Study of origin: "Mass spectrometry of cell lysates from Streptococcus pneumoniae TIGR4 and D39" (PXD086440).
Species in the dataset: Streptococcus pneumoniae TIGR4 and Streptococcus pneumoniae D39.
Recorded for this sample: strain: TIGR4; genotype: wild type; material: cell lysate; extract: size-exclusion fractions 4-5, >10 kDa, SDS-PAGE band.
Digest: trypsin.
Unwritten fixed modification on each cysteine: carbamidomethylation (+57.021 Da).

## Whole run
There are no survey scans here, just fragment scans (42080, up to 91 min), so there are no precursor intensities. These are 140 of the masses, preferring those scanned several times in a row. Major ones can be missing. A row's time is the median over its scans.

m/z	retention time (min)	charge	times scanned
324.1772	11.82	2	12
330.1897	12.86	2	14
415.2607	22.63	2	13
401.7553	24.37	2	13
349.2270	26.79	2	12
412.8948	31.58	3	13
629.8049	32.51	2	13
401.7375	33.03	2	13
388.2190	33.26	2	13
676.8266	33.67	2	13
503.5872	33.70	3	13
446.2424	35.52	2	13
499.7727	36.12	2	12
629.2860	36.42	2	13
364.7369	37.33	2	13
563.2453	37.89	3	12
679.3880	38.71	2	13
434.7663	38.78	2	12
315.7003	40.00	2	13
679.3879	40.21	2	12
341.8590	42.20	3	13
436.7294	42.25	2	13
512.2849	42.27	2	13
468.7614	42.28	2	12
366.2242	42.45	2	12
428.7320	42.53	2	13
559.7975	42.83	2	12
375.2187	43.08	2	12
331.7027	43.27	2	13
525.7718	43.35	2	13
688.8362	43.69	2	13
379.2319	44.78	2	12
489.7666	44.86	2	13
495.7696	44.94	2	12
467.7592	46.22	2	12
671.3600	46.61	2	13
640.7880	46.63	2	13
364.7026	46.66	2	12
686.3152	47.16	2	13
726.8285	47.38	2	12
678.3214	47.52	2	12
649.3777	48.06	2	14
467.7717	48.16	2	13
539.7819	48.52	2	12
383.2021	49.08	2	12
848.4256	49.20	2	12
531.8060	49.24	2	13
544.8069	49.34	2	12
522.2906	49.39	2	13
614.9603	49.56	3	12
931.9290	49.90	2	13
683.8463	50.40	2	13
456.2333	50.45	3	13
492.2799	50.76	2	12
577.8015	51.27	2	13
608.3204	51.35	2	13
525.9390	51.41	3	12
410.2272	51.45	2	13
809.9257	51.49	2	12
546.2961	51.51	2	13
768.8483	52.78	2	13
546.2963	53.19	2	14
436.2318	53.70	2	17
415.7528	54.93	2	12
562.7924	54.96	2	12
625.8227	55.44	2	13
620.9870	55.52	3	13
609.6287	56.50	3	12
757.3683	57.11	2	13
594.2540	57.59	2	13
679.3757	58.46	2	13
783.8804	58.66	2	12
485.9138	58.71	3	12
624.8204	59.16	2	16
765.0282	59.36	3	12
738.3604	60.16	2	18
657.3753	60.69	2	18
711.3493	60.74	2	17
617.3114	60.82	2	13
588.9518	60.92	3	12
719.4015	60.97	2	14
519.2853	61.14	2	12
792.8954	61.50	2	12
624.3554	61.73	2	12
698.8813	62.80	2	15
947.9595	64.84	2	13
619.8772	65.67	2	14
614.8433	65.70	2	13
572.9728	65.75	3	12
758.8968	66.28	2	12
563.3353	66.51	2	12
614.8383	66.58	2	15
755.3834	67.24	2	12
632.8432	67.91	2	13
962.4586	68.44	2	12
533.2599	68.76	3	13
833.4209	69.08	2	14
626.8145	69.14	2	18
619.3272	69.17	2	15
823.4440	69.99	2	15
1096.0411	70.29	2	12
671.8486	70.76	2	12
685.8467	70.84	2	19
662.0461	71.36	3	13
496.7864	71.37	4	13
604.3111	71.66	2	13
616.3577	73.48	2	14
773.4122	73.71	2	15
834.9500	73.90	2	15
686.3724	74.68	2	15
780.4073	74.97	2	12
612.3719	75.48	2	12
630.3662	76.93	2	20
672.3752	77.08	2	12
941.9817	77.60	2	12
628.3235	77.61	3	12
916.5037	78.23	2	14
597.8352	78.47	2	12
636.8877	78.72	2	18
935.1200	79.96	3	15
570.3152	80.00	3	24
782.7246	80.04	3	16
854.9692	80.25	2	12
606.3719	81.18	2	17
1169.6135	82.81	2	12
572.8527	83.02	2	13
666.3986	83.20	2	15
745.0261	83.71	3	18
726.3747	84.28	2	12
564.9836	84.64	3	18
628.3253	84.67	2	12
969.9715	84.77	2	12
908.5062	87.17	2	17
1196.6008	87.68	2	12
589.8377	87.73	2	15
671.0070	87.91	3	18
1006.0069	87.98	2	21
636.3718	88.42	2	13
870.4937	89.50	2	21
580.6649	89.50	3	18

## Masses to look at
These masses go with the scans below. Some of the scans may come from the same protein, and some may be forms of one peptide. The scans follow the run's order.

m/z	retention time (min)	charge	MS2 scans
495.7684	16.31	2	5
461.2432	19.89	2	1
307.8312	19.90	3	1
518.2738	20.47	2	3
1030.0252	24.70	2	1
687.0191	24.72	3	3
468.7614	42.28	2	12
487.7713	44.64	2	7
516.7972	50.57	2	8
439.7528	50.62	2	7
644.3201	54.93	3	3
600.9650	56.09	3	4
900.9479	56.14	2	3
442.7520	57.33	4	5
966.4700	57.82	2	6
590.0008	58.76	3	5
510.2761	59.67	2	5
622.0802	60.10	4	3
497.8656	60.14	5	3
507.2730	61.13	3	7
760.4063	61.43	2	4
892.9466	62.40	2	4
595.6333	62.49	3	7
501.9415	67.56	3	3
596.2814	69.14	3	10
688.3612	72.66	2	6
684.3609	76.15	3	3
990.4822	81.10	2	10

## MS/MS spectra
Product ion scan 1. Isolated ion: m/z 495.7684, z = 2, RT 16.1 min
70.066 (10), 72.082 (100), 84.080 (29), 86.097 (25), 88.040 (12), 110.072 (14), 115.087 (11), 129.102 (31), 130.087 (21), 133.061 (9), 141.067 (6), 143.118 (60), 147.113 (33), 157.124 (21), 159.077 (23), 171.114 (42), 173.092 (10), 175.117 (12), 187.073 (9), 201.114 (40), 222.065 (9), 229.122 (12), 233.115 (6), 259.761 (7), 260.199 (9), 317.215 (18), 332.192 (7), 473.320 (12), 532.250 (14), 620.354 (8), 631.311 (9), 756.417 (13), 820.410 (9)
Ions assigned: 147.113: y1 | 260.199: y2 | 317.215: y3 | 620.354: y6 | 820.410: y8 | 171.114: b2 | 129.102: y1-18 | 130.087: y1-17 | 143.118: a2 | 72.082: V immonium | 84.080: K-17 immonium | 86.097: L/I immonium
Sequences that fit:
1) VAAEM(+15.99)GVGIK	near certain
Protein: PTS system, fructose specific IIABC components (SPD_0773, A0A0H2ZN94)

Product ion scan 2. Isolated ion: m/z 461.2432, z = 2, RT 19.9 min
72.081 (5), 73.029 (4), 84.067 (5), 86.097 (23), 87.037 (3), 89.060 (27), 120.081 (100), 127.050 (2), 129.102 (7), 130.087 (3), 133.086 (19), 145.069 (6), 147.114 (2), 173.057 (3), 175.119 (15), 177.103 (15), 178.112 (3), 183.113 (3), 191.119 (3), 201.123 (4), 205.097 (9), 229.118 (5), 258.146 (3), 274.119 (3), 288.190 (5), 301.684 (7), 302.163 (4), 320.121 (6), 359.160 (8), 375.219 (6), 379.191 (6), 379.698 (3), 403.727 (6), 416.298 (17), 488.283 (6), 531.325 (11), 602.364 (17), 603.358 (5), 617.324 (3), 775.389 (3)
Ions assigned: 175.119: y1 | 416.298: y3 | 531.325: y4 | 602.364: y5 | 301.684: y5^2 | 375.219: y6^2 | 403.727: y7^2 | 173.057: b2 | 320.121: b3 | 177.103: int GF-28 | 205.097: int GF | 86.097: L/I immonium | 120.081: F immonium
Sequences that fit:
1) DGFADKLR	near certain
Protein: PTS system, fructose specific IIABC components (SPD_0773, A0A0H2ZN94)

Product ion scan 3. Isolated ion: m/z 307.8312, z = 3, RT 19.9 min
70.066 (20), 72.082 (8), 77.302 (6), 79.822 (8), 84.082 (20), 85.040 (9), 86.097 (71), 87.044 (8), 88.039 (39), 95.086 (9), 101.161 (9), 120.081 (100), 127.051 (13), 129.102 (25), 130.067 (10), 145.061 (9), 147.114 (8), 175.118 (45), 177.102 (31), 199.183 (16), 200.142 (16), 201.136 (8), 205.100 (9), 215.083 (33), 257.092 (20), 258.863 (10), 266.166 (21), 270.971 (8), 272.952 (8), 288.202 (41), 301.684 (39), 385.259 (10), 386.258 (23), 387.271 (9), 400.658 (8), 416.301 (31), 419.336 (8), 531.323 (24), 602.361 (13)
Same neutral mass as scan 2, at another charge and at about the same time. The peaks in common include scan 2's y1, y3, y4, y5 and y5^2.
Ions assigned: 175.118: y1 | 288.202: y2 | 416.301: y3 | 531.323: y4 | 266.166: y4^2 | 602.361: y5 | 301.684: y5^2 | 200.142: y3-17^2 | 88.039: a1 | 145.061: a2 | 84.082: K-17 immonium | 86.097: L/I immonium | 120.081: F immonium
Sequences that fit:
1) DGFADKLR	near certain
Protein: PTS system, fructose specific IIABC components (SPD_0773, A0A0H2ZN94)

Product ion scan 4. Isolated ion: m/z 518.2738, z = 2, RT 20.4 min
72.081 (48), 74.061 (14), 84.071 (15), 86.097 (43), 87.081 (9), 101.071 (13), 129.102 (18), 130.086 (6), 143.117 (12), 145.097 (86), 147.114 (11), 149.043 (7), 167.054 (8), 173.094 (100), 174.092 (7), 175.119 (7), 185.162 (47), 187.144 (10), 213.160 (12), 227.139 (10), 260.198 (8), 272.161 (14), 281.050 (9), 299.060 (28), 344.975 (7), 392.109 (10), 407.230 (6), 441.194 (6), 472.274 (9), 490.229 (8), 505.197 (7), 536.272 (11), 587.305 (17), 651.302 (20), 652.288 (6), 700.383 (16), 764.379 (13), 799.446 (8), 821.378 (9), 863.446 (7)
Ions assigned: 147.114: y1 | 260.198: y2 | 407.230: y3 | 536.272: y4 | 651.302: y5 | 764.379: y6 | 863.446: y7 | 173.094: b2 | 272.161: b3 | 129.102: y1-18 | 130.086: y1-17 | 472.274: y4-64 | 587.305: y5-64 | 700.383: y6-64 | 74.061: a1 | 145.097: a2 | 213.160: int VI | 505.197: int IDEM(+15.99) | 72.081: V immonium | 86.097: L/I immonium
Sequences that fit:
1) TAVIDEM(+15.99)IK	near certain
Protein: PTS system, fructose specific IIABC components (SPD_0773, A0A0H2ZN94)

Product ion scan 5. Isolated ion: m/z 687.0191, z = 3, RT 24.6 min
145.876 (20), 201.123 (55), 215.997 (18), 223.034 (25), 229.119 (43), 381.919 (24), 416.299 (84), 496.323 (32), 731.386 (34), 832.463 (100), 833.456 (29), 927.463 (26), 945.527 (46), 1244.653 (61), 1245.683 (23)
Ions assigned: 416.299: y3 | 832.463: y7 | 945.527: y8 | 1244.653: y11 | 229.119: b2 | 201.123: a2
Sequences that fit:
1) VETNGASGVGNQLTAEDIRK	very likely
Protein: PTS system, fructose specific IIABC components (SPD_0773, A0A0H2ZN94)

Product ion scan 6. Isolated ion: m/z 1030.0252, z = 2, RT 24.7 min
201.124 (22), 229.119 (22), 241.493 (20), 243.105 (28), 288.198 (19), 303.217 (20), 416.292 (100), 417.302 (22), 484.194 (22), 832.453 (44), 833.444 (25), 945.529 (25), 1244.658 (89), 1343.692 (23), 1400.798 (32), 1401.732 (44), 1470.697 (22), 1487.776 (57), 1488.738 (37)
Same neutral mass as scan 5, in a different charge state and at about the same time. The peaks in common include scan 5's b2, y3, y7, y8 and y11.
Ions assigned: 303.217: y2 | 416.292: y3 | 832.453: y7 | 945.529: y8 | 1244.658: y11 | 1487.776: y14 | 229.119: b2 | 201.124: a2
Sequences that fit:
1) VETNGASGVGNQLTAEDIRK	very likely
Protein: PTS system, fructose specific IIABC components (SPD_0773, A0A0H2ZN94)

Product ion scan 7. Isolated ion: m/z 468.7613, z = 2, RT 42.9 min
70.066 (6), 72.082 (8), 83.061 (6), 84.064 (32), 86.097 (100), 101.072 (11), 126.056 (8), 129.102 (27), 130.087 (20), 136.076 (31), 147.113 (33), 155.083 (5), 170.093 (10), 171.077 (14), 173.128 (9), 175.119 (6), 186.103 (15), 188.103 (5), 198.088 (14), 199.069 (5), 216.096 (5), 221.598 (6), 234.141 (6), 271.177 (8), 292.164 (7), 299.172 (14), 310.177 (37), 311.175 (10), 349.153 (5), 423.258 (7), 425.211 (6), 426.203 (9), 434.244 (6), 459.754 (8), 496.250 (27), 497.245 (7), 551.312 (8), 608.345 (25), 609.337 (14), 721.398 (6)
Ions assigned: 147.113: y1 | 310.177: y2 | 423.258: y3 | 551.312: y5 | 608.345: y6 | 216.096: b2 | 129.102: y1-18 | 130.087: y1-17 | 292.164: y2-18 | 198.088: b2-18 | 199.069: b2-17 | 311.175: b3-18 | 425.211: b5-18 | 426.203: b5-17 | 496.250: b6-18 | 497.245: b6-17 | 609.337: b7-18 | 101.072: a1 | 188.103: a2 | 459.754: parent-18^2 | 299.172: int LGGA | 86.097: L/I immonium | 136.076: Y immonium
Sequences that fit:
1) QSLGGALYK	near certain
Protein: PTS system, fructose specific IIABC components (SPD_0773, A0A0H2ZN94)

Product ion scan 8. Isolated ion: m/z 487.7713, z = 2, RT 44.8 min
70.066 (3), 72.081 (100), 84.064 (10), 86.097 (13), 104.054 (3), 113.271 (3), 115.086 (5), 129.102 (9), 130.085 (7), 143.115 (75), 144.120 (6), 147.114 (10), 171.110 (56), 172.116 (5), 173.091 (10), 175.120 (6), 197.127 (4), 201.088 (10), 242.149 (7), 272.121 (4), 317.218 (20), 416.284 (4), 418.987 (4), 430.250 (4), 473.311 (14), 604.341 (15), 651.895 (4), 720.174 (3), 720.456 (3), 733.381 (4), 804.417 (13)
Against scan 1, the neutral mass is about 15.99 Da lighter. The peaks in common include that scan's b2, y1 and y3. Shifted by that mass: scan 1's y8 to 804.417.
Ions assigned: 147.114: y1 | 317.218: y3 | 416.284: y4 | 473.311: y5 | 604.341: y6 | 733.381: y7 | 804.417: y8 | 171.110: b2 | 242.149: b3 | 129.102: y1-18 | 130.085: y1-17 | 143.115: a2 | 173.091: int AE-28 | 201.088: int AE | 272.121: int AAE | 72.081: V immonium | 86.097: L/I immonium | 104.054: M immonium | 144.120: a2 M+1
Sequences that fit:
1) VAAEMGVGIK	near certain
Protein: PTS system, fructose specific IIABC components (SPD_0773, A0A0H2ZN94)

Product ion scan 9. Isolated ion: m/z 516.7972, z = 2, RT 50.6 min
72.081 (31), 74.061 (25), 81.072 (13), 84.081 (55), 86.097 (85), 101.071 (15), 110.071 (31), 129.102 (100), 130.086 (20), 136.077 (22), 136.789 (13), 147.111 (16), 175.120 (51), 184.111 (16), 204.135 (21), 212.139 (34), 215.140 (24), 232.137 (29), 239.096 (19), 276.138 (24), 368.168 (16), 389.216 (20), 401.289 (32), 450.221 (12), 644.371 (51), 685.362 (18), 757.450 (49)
Ions assigned: 175.120: y1 | 401.289: y3 | 644.371: y5 | 757.450: y6 | 276.138: b2 | 389.216: b3 | 212.139: b2-64 | 84.081: K-17 immonium | 86.097: L/I immonium | 101.071: Q immonium
Sequences that fit:
1) M(+15.99)KIQDLLR	near certain
Protein: PTS system, fructose specific IIABC components (SPD_0773, A0A0H2ZN94)

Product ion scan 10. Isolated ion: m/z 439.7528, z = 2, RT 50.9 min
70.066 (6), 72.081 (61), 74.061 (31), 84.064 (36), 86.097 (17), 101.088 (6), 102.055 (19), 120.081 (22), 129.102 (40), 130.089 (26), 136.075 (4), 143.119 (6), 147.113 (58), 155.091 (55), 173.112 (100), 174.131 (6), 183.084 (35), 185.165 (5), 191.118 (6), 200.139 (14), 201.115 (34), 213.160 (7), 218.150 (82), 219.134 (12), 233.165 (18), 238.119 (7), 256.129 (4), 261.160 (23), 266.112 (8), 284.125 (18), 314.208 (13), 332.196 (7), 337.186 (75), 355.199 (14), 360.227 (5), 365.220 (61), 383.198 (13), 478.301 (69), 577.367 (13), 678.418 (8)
Ions assigned: 147.113: y1 | 218.150: y2 | 365.220: y3 | 478.301: y4 | 577.367: y5 | 678.418: y6 | 129.102: y1-18 | 200.139: y2-18 | 284.125: b3-18 | 102.055: a1 | 185.165: int VL-28 | 213.160: int VL | 233.165: int LF-28 | 261.160: int LF | 314.208: int TVL | 332.196: int LFA | 360.227: int VLF | 72.081: V immonium | 74.061: T immonium | 86.097: L/I immonium | 120.081: F immonium
Sequences that fit:
1) EATVLFAK	near certain
Protein: PTS system, fructose specific IIABC components (SPD_0773, A0A0H2ZN94)

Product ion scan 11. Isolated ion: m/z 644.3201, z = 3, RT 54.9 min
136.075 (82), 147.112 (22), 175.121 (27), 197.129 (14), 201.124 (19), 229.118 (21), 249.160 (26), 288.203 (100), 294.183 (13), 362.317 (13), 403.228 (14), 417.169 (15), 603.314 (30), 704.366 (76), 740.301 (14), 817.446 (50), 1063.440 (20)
Compared with scan 5, the neutral mass is about 128.10 Da lighter. The peaks in common include scan 5's b2. Shifted by that mass: that scan's y3 to 288.203 (y2 here), y7 to 704.366 (y6 here), y8 to 817.446 (y7 here).
Ions assigned: 175.121: y1 | 288.203: y2 | 403.228: y3 | 603.314: y5 | 704.366: y6 | 817.446: y7 | 229.118: b2 | 201.124: a2
Sequences that fit:
1) VETNGASGVGNQLTAEDIR	very likely
Protein: PTS system, fructose specific IIABC components (SPD_0773, A0A0H2ZN94)

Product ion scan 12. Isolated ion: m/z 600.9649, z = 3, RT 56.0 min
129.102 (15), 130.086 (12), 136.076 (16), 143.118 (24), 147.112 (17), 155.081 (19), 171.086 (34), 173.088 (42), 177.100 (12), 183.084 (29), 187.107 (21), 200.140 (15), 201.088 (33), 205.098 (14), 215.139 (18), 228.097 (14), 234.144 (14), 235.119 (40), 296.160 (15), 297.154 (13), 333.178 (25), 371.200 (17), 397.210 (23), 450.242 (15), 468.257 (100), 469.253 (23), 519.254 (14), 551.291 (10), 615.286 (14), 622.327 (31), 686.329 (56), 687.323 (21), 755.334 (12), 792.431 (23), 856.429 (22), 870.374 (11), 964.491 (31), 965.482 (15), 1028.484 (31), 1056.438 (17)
Ions assigned: 147.112: y1 | 234.144: y2 | 371.200: y3 | 468.257: y4 | 615.286: y5 | 686.329: y6 | 856.429: y8 | 1028.484: y10 | 201.088: b2 | 129.102: y1-18 | 130.086: y1-17 | 177.100: y3-18^2 | 450.242: y4-18 | 551.291: y5-64 | 622.327: y6-64 | 792.431: y8-64 | 296.160: b3-18 | 397.210: b4-18 | 215.139: int LT | 235.119: int PH
Sequences that fit:
1) EALTSTGLGDGIAM(+15.99)PHSK	near certain
Protein: PTS system, fructose specific IIABC components (SPD_0773, A0A0H2ZN94)

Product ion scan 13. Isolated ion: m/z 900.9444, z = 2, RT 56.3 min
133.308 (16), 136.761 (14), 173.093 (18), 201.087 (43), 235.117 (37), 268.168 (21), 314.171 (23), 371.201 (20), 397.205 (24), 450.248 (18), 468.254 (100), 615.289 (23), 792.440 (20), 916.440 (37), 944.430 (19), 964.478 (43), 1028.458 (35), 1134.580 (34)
Same neutral mass as scan 12, in a different charge state and at about the same time. Shared peaks include scan 12's b2, y3, y4 and y5.
Ions assigned: 371.201: y3 | 468.254: y4 | 615.289: y5 | 201.087: b2 | 314.171: b3 | 450.248: y4-18 | 964.478: y10-64 | 1134.580: y12-64 | 397.205: b4-18 | 173.093: a2 | 235.117: int PH
Sequences that fit:
1) EALTSTGLGDGIAM(+15.99)PHSK	very likely
Protein: PTS system, fructose specific IIABC components (SPD_0773, A0A0H2ZN94)

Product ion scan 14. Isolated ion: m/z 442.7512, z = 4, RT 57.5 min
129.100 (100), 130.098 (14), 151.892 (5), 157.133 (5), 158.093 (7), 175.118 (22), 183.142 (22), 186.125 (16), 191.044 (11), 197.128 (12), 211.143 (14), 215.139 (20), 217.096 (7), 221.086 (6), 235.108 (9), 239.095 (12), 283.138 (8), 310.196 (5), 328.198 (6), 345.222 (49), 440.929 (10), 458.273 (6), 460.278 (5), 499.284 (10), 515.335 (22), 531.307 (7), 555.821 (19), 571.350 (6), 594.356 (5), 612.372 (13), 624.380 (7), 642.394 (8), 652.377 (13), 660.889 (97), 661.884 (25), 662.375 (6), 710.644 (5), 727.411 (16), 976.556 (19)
Ions assigned: 175.118: y1 | 345.222: y3 | 727.411: y7 | 499.284: y9^2 | 555.821: y10^2 | 612.372: y11^2 | 660.889: y12^2 | 440.929: y12^3 | 158.093: y1-17 | 328.198: y3-17 | 652.377: y12-17^2 | 235.108: a2 | 186.125: int GK | 197.128: int PV | 211.143: int PL
Sequences that fit:
1) FDGKPLINRPVADGIR	very likely
Protein: PTS system, fructose specific IIABC components (SPD_0773, A0A0H2ZN94)

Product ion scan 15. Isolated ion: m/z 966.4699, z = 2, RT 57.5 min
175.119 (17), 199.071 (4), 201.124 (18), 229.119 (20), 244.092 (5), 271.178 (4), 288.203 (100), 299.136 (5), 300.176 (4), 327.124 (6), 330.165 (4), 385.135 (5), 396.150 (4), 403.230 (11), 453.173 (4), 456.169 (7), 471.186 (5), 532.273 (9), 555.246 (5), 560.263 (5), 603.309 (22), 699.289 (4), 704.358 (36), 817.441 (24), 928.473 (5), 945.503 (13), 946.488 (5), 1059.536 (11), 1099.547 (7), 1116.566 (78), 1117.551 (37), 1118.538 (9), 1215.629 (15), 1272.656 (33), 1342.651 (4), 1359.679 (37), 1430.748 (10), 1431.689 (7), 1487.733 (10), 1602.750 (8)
Against scan 11, the neutral mass is about 0.99 Da heavier. Recurring here: that scan's b2, y1, y2, y3, y5, y6 and y7.
Ions assigned: 175.119: y1 | 288.203: y2 | 403.230: y3 | 532.273: y4 | 603.309: y5 | 704.358: y6 | 817.441: y7 | 945.503: y8 | 1059.536: y9 | 1116.566: y10 | 1215.629: y11 | 1272.656: y12 | 1359.679: y13 | 1487.733: y15 | 229.119: b2 | 330.165: b3 | 271.178: y2-17 | 928.473: y8-17 | 1099.547: y10-17 | 1342.651: y13-17 | 555.246: b6-18 | 699.289: b8-18 | 201.124: a2 | 244.092: int N(+0.98)GA
Sequences that fit:
1) VETN(+0.98)GASGVGNQLTAEDIR	near certain
Protein: PTS system, fructose specific IIABC components (SPD_0773, A0A0H2ZN94)

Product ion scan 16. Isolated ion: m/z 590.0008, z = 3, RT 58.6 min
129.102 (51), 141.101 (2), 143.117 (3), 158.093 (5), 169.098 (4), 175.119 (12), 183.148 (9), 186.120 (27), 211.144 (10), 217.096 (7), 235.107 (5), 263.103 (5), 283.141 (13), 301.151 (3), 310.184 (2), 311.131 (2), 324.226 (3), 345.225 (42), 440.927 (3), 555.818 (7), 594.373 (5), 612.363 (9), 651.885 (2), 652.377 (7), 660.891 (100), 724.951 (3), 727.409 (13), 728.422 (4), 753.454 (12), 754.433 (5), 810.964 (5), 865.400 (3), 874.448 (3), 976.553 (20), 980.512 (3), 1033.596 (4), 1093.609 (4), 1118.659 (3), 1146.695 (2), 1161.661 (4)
Same neutral mass as scan 14, in a different charge state. The peaks in common include scan 14's y1, y3, y7, y10^2, y11^2 and y12^2.
Ions assigned: 175.119: y1 | 345.225: y3 | 727.409: y7 | 555.818: y10^2 | 612.363: y11^2 | 660.891: y12^2 | 753.454: y14^2 | 810.964: y15^2 | 263.103: b2 | 158.093: y1-17 | 1093.609: y10-17 | 651.885: y12-18^2 | 652.377: y12-17^2 | 235.107: a2 | 183.148: int PL-28 | 211.144: int PL | 301.151: int DGK | 324.226: int PLI | 594.373: int PLINR
Sequences that fit:
1) FDGKPLINRPVADGIR	near certain
Protein: PTS system, fructose specific IIABC components (SPD_0773, A0A0H2ZN94)

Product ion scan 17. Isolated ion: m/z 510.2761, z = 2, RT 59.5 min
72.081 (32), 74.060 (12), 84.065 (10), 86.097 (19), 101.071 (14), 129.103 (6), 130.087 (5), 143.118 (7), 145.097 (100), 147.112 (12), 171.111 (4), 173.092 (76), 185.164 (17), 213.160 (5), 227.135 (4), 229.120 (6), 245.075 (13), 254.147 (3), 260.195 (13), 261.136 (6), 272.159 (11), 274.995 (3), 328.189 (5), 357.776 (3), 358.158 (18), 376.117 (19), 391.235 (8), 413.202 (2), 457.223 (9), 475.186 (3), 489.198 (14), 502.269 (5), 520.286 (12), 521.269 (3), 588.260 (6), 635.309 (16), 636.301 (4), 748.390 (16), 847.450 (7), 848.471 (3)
Relative to scan 4, the neutral mass is about 16.00 Da lighter. Recurring here: that scan's b2, b3, y1 and y2. Shifted by that mass: that scan's y3 to 391.235, y4 to 520.286, y5 to 635.309, y6 to 748.390, y7 to 847.450.
Ions assigned: 147.112: y1 | 260.195: y2 | 391.235: y3 | 520.286: y4 | 635.309: y5 | 748.390: y6 | 847.450: y7 | 173.092: b2 | 272.159: b3 | 129.103: y1-18 | 130.087: y1-17 | 502.269: y4-18 | 254.147: b3-18 | 74.060: a1 | 145.097: a2 | 143.118: int AV-28 | 171.111: int AV | 185.164: int VI-28 | 213.160: int VI | 229.120: int ID | 245.075: int DE | 358.158: int IDE | 376.117: int DEM | 489.198: int IDEM | 72.081: V immonium | 86.097: L/I immonium
Sequences that fit:
1) TAVIDEMIK	near certain
Protein: PTS system, fructose specific IIABC components (SPD_0773, A0A0H2ZN94)

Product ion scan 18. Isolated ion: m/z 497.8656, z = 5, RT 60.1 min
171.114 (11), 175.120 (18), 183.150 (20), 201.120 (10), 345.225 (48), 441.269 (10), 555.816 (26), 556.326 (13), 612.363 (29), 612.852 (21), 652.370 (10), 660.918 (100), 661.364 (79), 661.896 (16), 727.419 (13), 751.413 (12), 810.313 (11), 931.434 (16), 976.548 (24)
Compared with scan 16, the neutral mass is about 717.31 Da heavier. The peaks in common include that scan's y1, y3, y7, y10^2 and y11^2.
Ions assigned: 175.120: y1 | 345.225: y3 | 727.419: y7 | 555.816: y10^2 | 612.363: y11^2 | 171.114: b2 | 652.370: y12-17^2
Sequences that fit:
1) AVEM(+15.99)DRFDGKPLINRPVADGIR	very likely
Protein: PTS system, fructose specific IIABC components (SPD_0773, A0A0H2ZN94)

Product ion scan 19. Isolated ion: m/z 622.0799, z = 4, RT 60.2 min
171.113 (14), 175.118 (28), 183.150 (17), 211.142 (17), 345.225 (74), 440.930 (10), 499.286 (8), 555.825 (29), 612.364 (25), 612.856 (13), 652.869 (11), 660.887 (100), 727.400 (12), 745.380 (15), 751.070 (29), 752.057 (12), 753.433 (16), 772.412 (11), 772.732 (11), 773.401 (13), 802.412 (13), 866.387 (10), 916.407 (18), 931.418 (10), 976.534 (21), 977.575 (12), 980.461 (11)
The same neutral mass as scan 18, in a different charge state and at about the same time. Shared peaks include scan 18's b2, y1, y3, y10^2 and y11^2.
Ions assigned: 175.118: y1 | 345.225: y3 | 727.400: y7 | 499.286: y9^2 | 555.825: y10^2 | 612.364: y11^2 | 660.887: y12^2 | 440.930: y12^3 | 772.412: y20^3 | 171.113: b2
Sequences that fit:
1) AVEM(+15.99)DRFDGKPLINRPVADGIR	very likely
Protein: PTS system, fructose specific IIABC components (SPD_0773, A0A0H2ZN94)

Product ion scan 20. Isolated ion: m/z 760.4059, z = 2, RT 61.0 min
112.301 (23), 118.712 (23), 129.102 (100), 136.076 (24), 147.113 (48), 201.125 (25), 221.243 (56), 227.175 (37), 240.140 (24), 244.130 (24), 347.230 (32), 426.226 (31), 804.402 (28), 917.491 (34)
Ions assigned: 147.113: y1 | 804.402: y7 | 917.491: y8 | 244.130: b2 | 129.102: y1-18
Sequences that fit:
1) KDVM(+15.99)LLDLQATEK	very likely
Protein: PTS system, fructose specific IIABC components (SPD_0773, A0A0H2ZN94)

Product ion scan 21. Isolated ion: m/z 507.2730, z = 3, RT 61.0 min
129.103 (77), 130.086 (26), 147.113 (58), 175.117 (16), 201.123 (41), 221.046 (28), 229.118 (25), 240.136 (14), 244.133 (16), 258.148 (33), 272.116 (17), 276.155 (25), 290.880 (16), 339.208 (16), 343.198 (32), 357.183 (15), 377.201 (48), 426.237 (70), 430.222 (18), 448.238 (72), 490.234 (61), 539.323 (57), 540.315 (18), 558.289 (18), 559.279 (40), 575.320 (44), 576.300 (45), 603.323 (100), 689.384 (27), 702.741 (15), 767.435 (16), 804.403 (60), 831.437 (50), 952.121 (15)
The same neutral mass as scan 20, at another charge and at about the same time. Shared peaks include scan 20's b2, y1 and y7.
Ions assigned: 147.113: y1 | 276.155: y2 | 377.201: y3 | 448.238: y4 | 576.300: y5 | 689.384: y6 | 804.403: y7 | 244.133: b2 | 343.198: b3 | 490.234: b4 | 603.323: b5 | 831.437: b7 | 129.103: y1-18 | 130.086: y1-17 | 258.148: y2-18 | 430.222: y4-18 | 558.289: y5-18 | 559.279: y5-17 | 426.237: b4-64 | 539.323: b5-64 | 767.435: b7-64 | 575.320: a5 | 201.123: int LD-28 | 229.118: int LD
Sequences that fit:
1) KDVM(+15.99)LLDLQATEK	near certain
Protein: PTS system, fructose specific IIABC components (SPD_0773, A0A0H2ZN94)

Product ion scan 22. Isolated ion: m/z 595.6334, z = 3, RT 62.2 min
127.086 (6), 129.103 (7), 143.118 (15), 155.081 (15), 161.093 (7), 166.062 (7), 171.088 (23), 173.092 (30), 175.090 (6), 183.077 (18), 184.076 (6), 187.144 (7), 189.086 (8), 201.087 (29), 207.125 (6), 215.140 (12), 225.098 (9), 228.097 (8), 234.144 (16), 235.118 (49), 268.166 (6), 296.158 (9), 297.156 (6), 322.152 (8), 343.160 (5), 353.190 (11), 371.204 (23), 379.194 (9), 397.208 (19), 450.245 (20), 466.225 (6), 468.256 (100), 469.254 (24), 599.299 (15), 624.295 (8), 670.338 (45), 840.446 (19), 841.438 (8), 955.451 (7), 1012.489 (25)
Relative to scan 12, this peptide measures about 15.99 Da lighter. Recurring here: that scan's b2, y2, y3 and y4. Shifted by that mass: that scan's y5 to 599.299, y6 to 670.338, y8 to 840.446, y10 to 1012.489.
Ions assigned: 234.144: y2 | 371.204: y3 | 468.256: y4 | 599.299: y5 | 670.338: y6 | 840.446: y8 | 955.451: y9 | 1012.489: y10 | 201.087: b2 | 129.103: y1-18 | 353.190: y3-18 | 450.245: y4-18 | 183.077: b2-18 | 296.158: b3-18 | 397.208: b4-18 | 173.092: a2 | 161.093: int TS-28 | 187.144: int LT-28 | 189.086: int TS | 207.125: int PH-28 | 215.140: int LT | 225.098: int HS | 235.118: int PH | 322.152: int PHS | 343.160: int GLGD
Sequences that fit:
1) EALTSTGLGDGIAMPHSK	near certain
Protein: PTS system, fructose specific IIABC components (SPD_0773, A0A0H2ZN94)

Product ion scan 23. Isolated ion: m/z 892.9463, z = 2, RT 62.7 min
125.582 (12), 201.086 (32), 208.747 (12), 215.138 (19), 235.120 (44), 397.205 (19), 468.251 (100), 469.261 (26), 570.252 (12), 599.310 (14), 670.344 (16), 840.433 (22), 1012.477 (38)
The same neutral mass as scan 22, at another charge and at about the same time. Shared peaks include scan 22's b2, y4, y8 and y10.
Ions assigned: 468.251: y4 | 840.433: y8 | 1012.477: y10 | 201.086: b2 | 397.205: b4-18 | 215.138: int LT
Sequences that fit:
1) EALTSTGLGDGIAMPHSK	very likely
Protein: PTS system, fructose specific IIABC components (SPD_0773, A0A0H2ZN94)

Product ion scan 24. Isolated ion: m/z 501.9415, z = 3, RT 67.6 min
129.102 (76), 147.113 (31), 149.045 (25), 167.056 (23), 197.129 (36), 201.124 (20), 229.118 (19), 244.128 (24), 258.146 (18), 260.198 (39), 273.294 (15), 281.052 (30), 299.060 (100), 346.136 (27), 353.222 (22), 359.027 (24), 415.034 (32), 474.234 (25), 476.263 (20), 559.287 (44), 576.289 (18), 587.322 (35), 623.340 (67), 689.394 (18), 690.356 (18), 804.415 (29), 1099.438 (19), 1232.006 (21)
Relative to scan 21, this peptide measures about 15.99 Da lighter. Shared peaks include scan 21's b2, y1, y5, y6 and y7. Moved by the same mass: that scan's b4 to 474.234, b5 to 587.322.
Ions assigned: 147.113: y1 | 576.289: y5 | 689.394: y6 | 804.415: y7 | 244.128: b2 | 474.234: b4 | 587.322: b5 | 129.102: y1-18 | 258.146: y2-18
Sequences that fit:
1) KDVMLLDLQATEK	near certain
Protein: PTS system, fructose specific IIABC components (SPD_0773, A0A0H2ZN94)

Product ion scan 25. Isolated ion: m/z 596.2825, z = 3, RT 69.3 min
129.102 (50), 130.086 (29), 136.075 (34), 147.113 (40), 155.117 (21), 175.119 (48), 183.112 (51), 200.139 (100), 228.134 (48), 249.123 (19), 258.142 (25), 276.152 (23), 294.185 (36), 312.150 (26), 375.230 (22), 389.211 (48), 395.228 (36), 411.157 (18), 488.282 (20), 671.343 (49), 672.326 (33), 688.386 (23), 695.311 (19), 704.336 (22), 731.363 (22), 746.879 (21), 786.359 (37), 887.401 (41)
Ions assigned: 147.113: y1 | 294.185: y2 | 395.228: y3 | 671.343: y5 | 786.359: y6 | 887.401: y7 | 672.326: y11^2 | 228.134: b2 | 129.102: y1-18 | 130.086: y1-17 | 312.150: b3-17 | 200.139: a2 | 249.123: int TF | 136.075: Y immonium
Sequences that fit:
1) NLTDHGYVTDFETFK	near certain
Protein: a variant or close relative of PTS system, fructose specific IIABC components (SPD_0773, A0A0H2ZN94)

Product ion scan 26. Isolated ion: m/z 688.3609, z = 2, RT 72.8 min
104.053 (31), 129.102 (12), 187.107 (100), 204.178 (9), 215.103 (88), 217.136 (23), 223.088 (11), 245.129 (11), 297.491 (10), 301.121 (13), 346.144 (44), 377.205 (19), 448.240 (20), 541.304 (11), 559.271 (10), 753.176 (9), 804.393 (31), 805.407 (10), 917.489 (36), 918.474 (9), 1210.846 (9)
Compared with scan 21, this peptide measures about 144.09 Da lighter. The peaks in common include scan 21's y3 and y4. Shifted by that mass: scan 21's b4 to 346.144 (b3 here).
Ions assigned: 377.205: y3 | 448.240: y4 | 917.489: y8 | 215.103: b2 | 346.144: b3 | 129.102: y1-18 | 559.271: y5-17 | 187.107: a2 | 104.053: M immonium
Sequences that fit:
1) DVMLLDLQATEK	very likely
Protein: PTS system, fructose specific IIABC components (SPD_0773, A0A0H2ZN94)

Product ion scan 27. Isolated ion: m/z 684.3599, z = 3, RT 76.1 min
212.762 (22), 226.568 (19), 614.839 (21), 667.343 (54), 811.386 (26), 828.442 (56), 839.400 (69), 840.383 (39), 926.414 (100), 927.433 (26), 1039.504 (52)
Ions assigned: 667.343: y5 | 839.400: y7 | 926.414: y8 | 1039.504: y9 | 828.442: b7
Sequences that fit:
1) KTEELINLALSGDTEVYR	very likely
Protein: PTS system, fructose specific IIABC components (SPD_0773, A0A0H2ZN94)

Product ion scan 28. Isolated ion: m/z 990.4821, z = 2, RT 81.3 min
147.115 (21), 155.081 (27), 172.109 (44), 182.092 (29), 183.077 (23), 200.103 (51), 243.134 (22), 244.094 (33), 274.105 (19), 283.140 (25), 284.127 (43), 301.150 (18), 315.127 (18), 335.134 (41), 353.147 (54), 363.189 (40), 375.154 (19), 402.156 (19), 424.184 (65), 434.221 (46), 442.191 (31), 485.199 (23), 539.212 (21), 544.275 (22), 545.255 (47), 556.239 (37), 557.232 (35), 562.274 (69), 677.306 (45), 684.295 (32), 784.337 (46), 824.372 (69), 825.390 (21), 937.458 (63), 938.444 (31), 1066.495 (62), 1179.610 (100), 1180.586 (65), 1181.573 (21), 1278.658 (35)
Ions assigned: 147.115: y1 | 363.189: y3 | 434.221: y4 | 562.274: y5 | 677.306: y6 | 824.372: y7 | 937.458: y8 | 1066.495: y9 | 1179.610: y10 | 1278.658: y11 | 200.103: b2 | 301.150: b3 | 544.275: y5-18 | 545.255: y5-17 | 182.092: b2-18 | 183.077: b2-17 | 283.140: b3-18 | 284.127: b3-17 | 442.191: b5-17 | 556.239: b6-18 | 684.295: b7-18 | 784.337: b8-17 | 172.109: a2 | 243.134: int IE | 244.094: int DQ | 315.127: int ADQ
Sequences that fit:
1) QATSADQVIELFDQASEK	near certain
Protein: PTS system, fructose specific IIABC components (SPD_0773, A0A0H2ZN94)

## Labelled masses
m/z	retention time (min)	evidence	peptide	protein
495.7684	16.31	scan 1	VAAEM(+15.99)GVGIK	PTS system, fructose specific IIABC components (A0A0H2ZN94)
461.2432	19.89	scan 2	DGFADKLR	PTS system, fructose specific IIABC components (A0A0H2ZN94)
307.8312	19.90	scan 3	DGFADKLR	PTS system, fructose specific IIABC components (A0A0H2ZN94)
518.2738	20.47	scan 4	TAVIDEM(+15.99)IK	PTS system, fructose specific IIABC components (A0A0H2ZN94)
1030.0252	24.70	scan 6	VETNGASGVGNQLTAEDIRK	PTS system, fructose specific IIABC components (A0A0H2ZN94)
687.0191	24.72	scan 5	VETNGASGVGNQLTAEDIRK	PTS system, fructose specific IIABC components (A0A0H2ZN94)
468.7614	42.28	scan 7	QSLGGALYK	PTS system, fructose specific IIABC components (A0A0H2ZN94)
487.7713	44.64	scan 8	VAAEMGVGIK	PTS system, fructose specific IIABC components (A0A0H2ZN94)
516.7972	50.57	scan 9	M(+15.99)KIQDLLR	PTS system, fructose specific IIABC components (A0A0H2ZN94)
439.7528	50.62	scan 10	EATVLFAK	PTS system, fructose specific IIABC components (A0A0H2ZN94)
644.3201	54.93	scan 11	VETNGASGVGNQLTAEDIR	PTS system, fructose specific IIABC components (A0A0H2ZN94)
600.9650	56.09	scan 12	EALTSTGLGDGIAM(+15.99)PHSK	PTS system, fructose specific IIABC components (A0A0H2ZN94)
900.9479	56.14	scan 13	EALTSTGLGDGIAM(+15.99)PHSK	PTS system, fructose specific IIABC components (A0A0H2ZN94)
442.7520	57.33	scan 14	FDGKPLINRPVADGIR	PTS system, fructose specific IIABC components (A0A0H2ZN94)
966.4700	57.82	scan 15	VETN(+0.98)GASGVGNQLTAEDIR	PTS system, fructose specific IIABC components (A0A0H2ZN94)
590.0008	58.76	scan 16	FDGKPLINRPVADGIR	PTS system, fructose specific IIABC components (A0A0H2ZN94)
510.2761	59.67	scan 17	TAVIDEMIK	PTS system, fructose specific IIABC components (A0A0H2ZN94)
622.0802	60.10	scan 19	AVEM(+15.99)DRFDGKPLINRPVADGIR	PTS system, fructose specific IIABC components (A0A0H2ZN94)
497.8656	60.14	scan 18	AVEM(+15.99)DRFDGKPLINRPVADGIR	PTS system, fructose specific IIABC components (A0A0H2ZN94)
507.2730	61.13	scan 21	KDVM(+15.99)LLDLQATEK	PTS system, fructose specific IIABC components (A0A0H2ZN94)
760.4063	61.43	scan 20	KDVM(+15.99)LLDLQATEK	PTS system, fructose specific IIABC components (A0A0H2ZN94)
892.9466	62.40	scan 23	EALTSTGLGDGIAMPHSK	PTS system, fructose specific IIABC components (A0A0H2ZN94)
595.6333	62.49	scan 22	EALTSTGLGDGIAMPHSK	PTS system, fructose specific IIABC components (A0A0H2ZN94)
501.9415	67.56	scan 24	KDVMLLDLQATEK	PTS system, fructose specific IIABC components (A0A0H2ZN94)
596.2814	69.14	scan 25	NLTDHGYVTDFETFK	a variant or close relative of PTS system, fructose specific IIABC components (A0A0H2ZN94)
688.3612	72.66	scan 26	DVMLLDLQATEK	PTS system, fructose specific IIABC components (A0A0H2ZN94)
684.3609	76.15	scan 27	KTEELINLALSGDTEVYR	PTS system, fructose specific IIABC components (A0A0H2ZN94)
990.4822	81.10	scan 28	QATSADQVIELFDQASEK	PTS system, fructose specific IIABC components (A0A0H2ZN94)

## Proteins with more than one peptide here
- Scans 1, 2, 3, 4, 5, 6, 7, 8, 9, 10, 11, 12, 13, 14, 15, 16, 17, 18, 19, 20, 21, 22, 23, 24, 25, 26, 27 and 28: 16 peptides of PTS system, fructose specific IIABC components (SPD_0773, A0A0H2ZN94) or of its close relatives.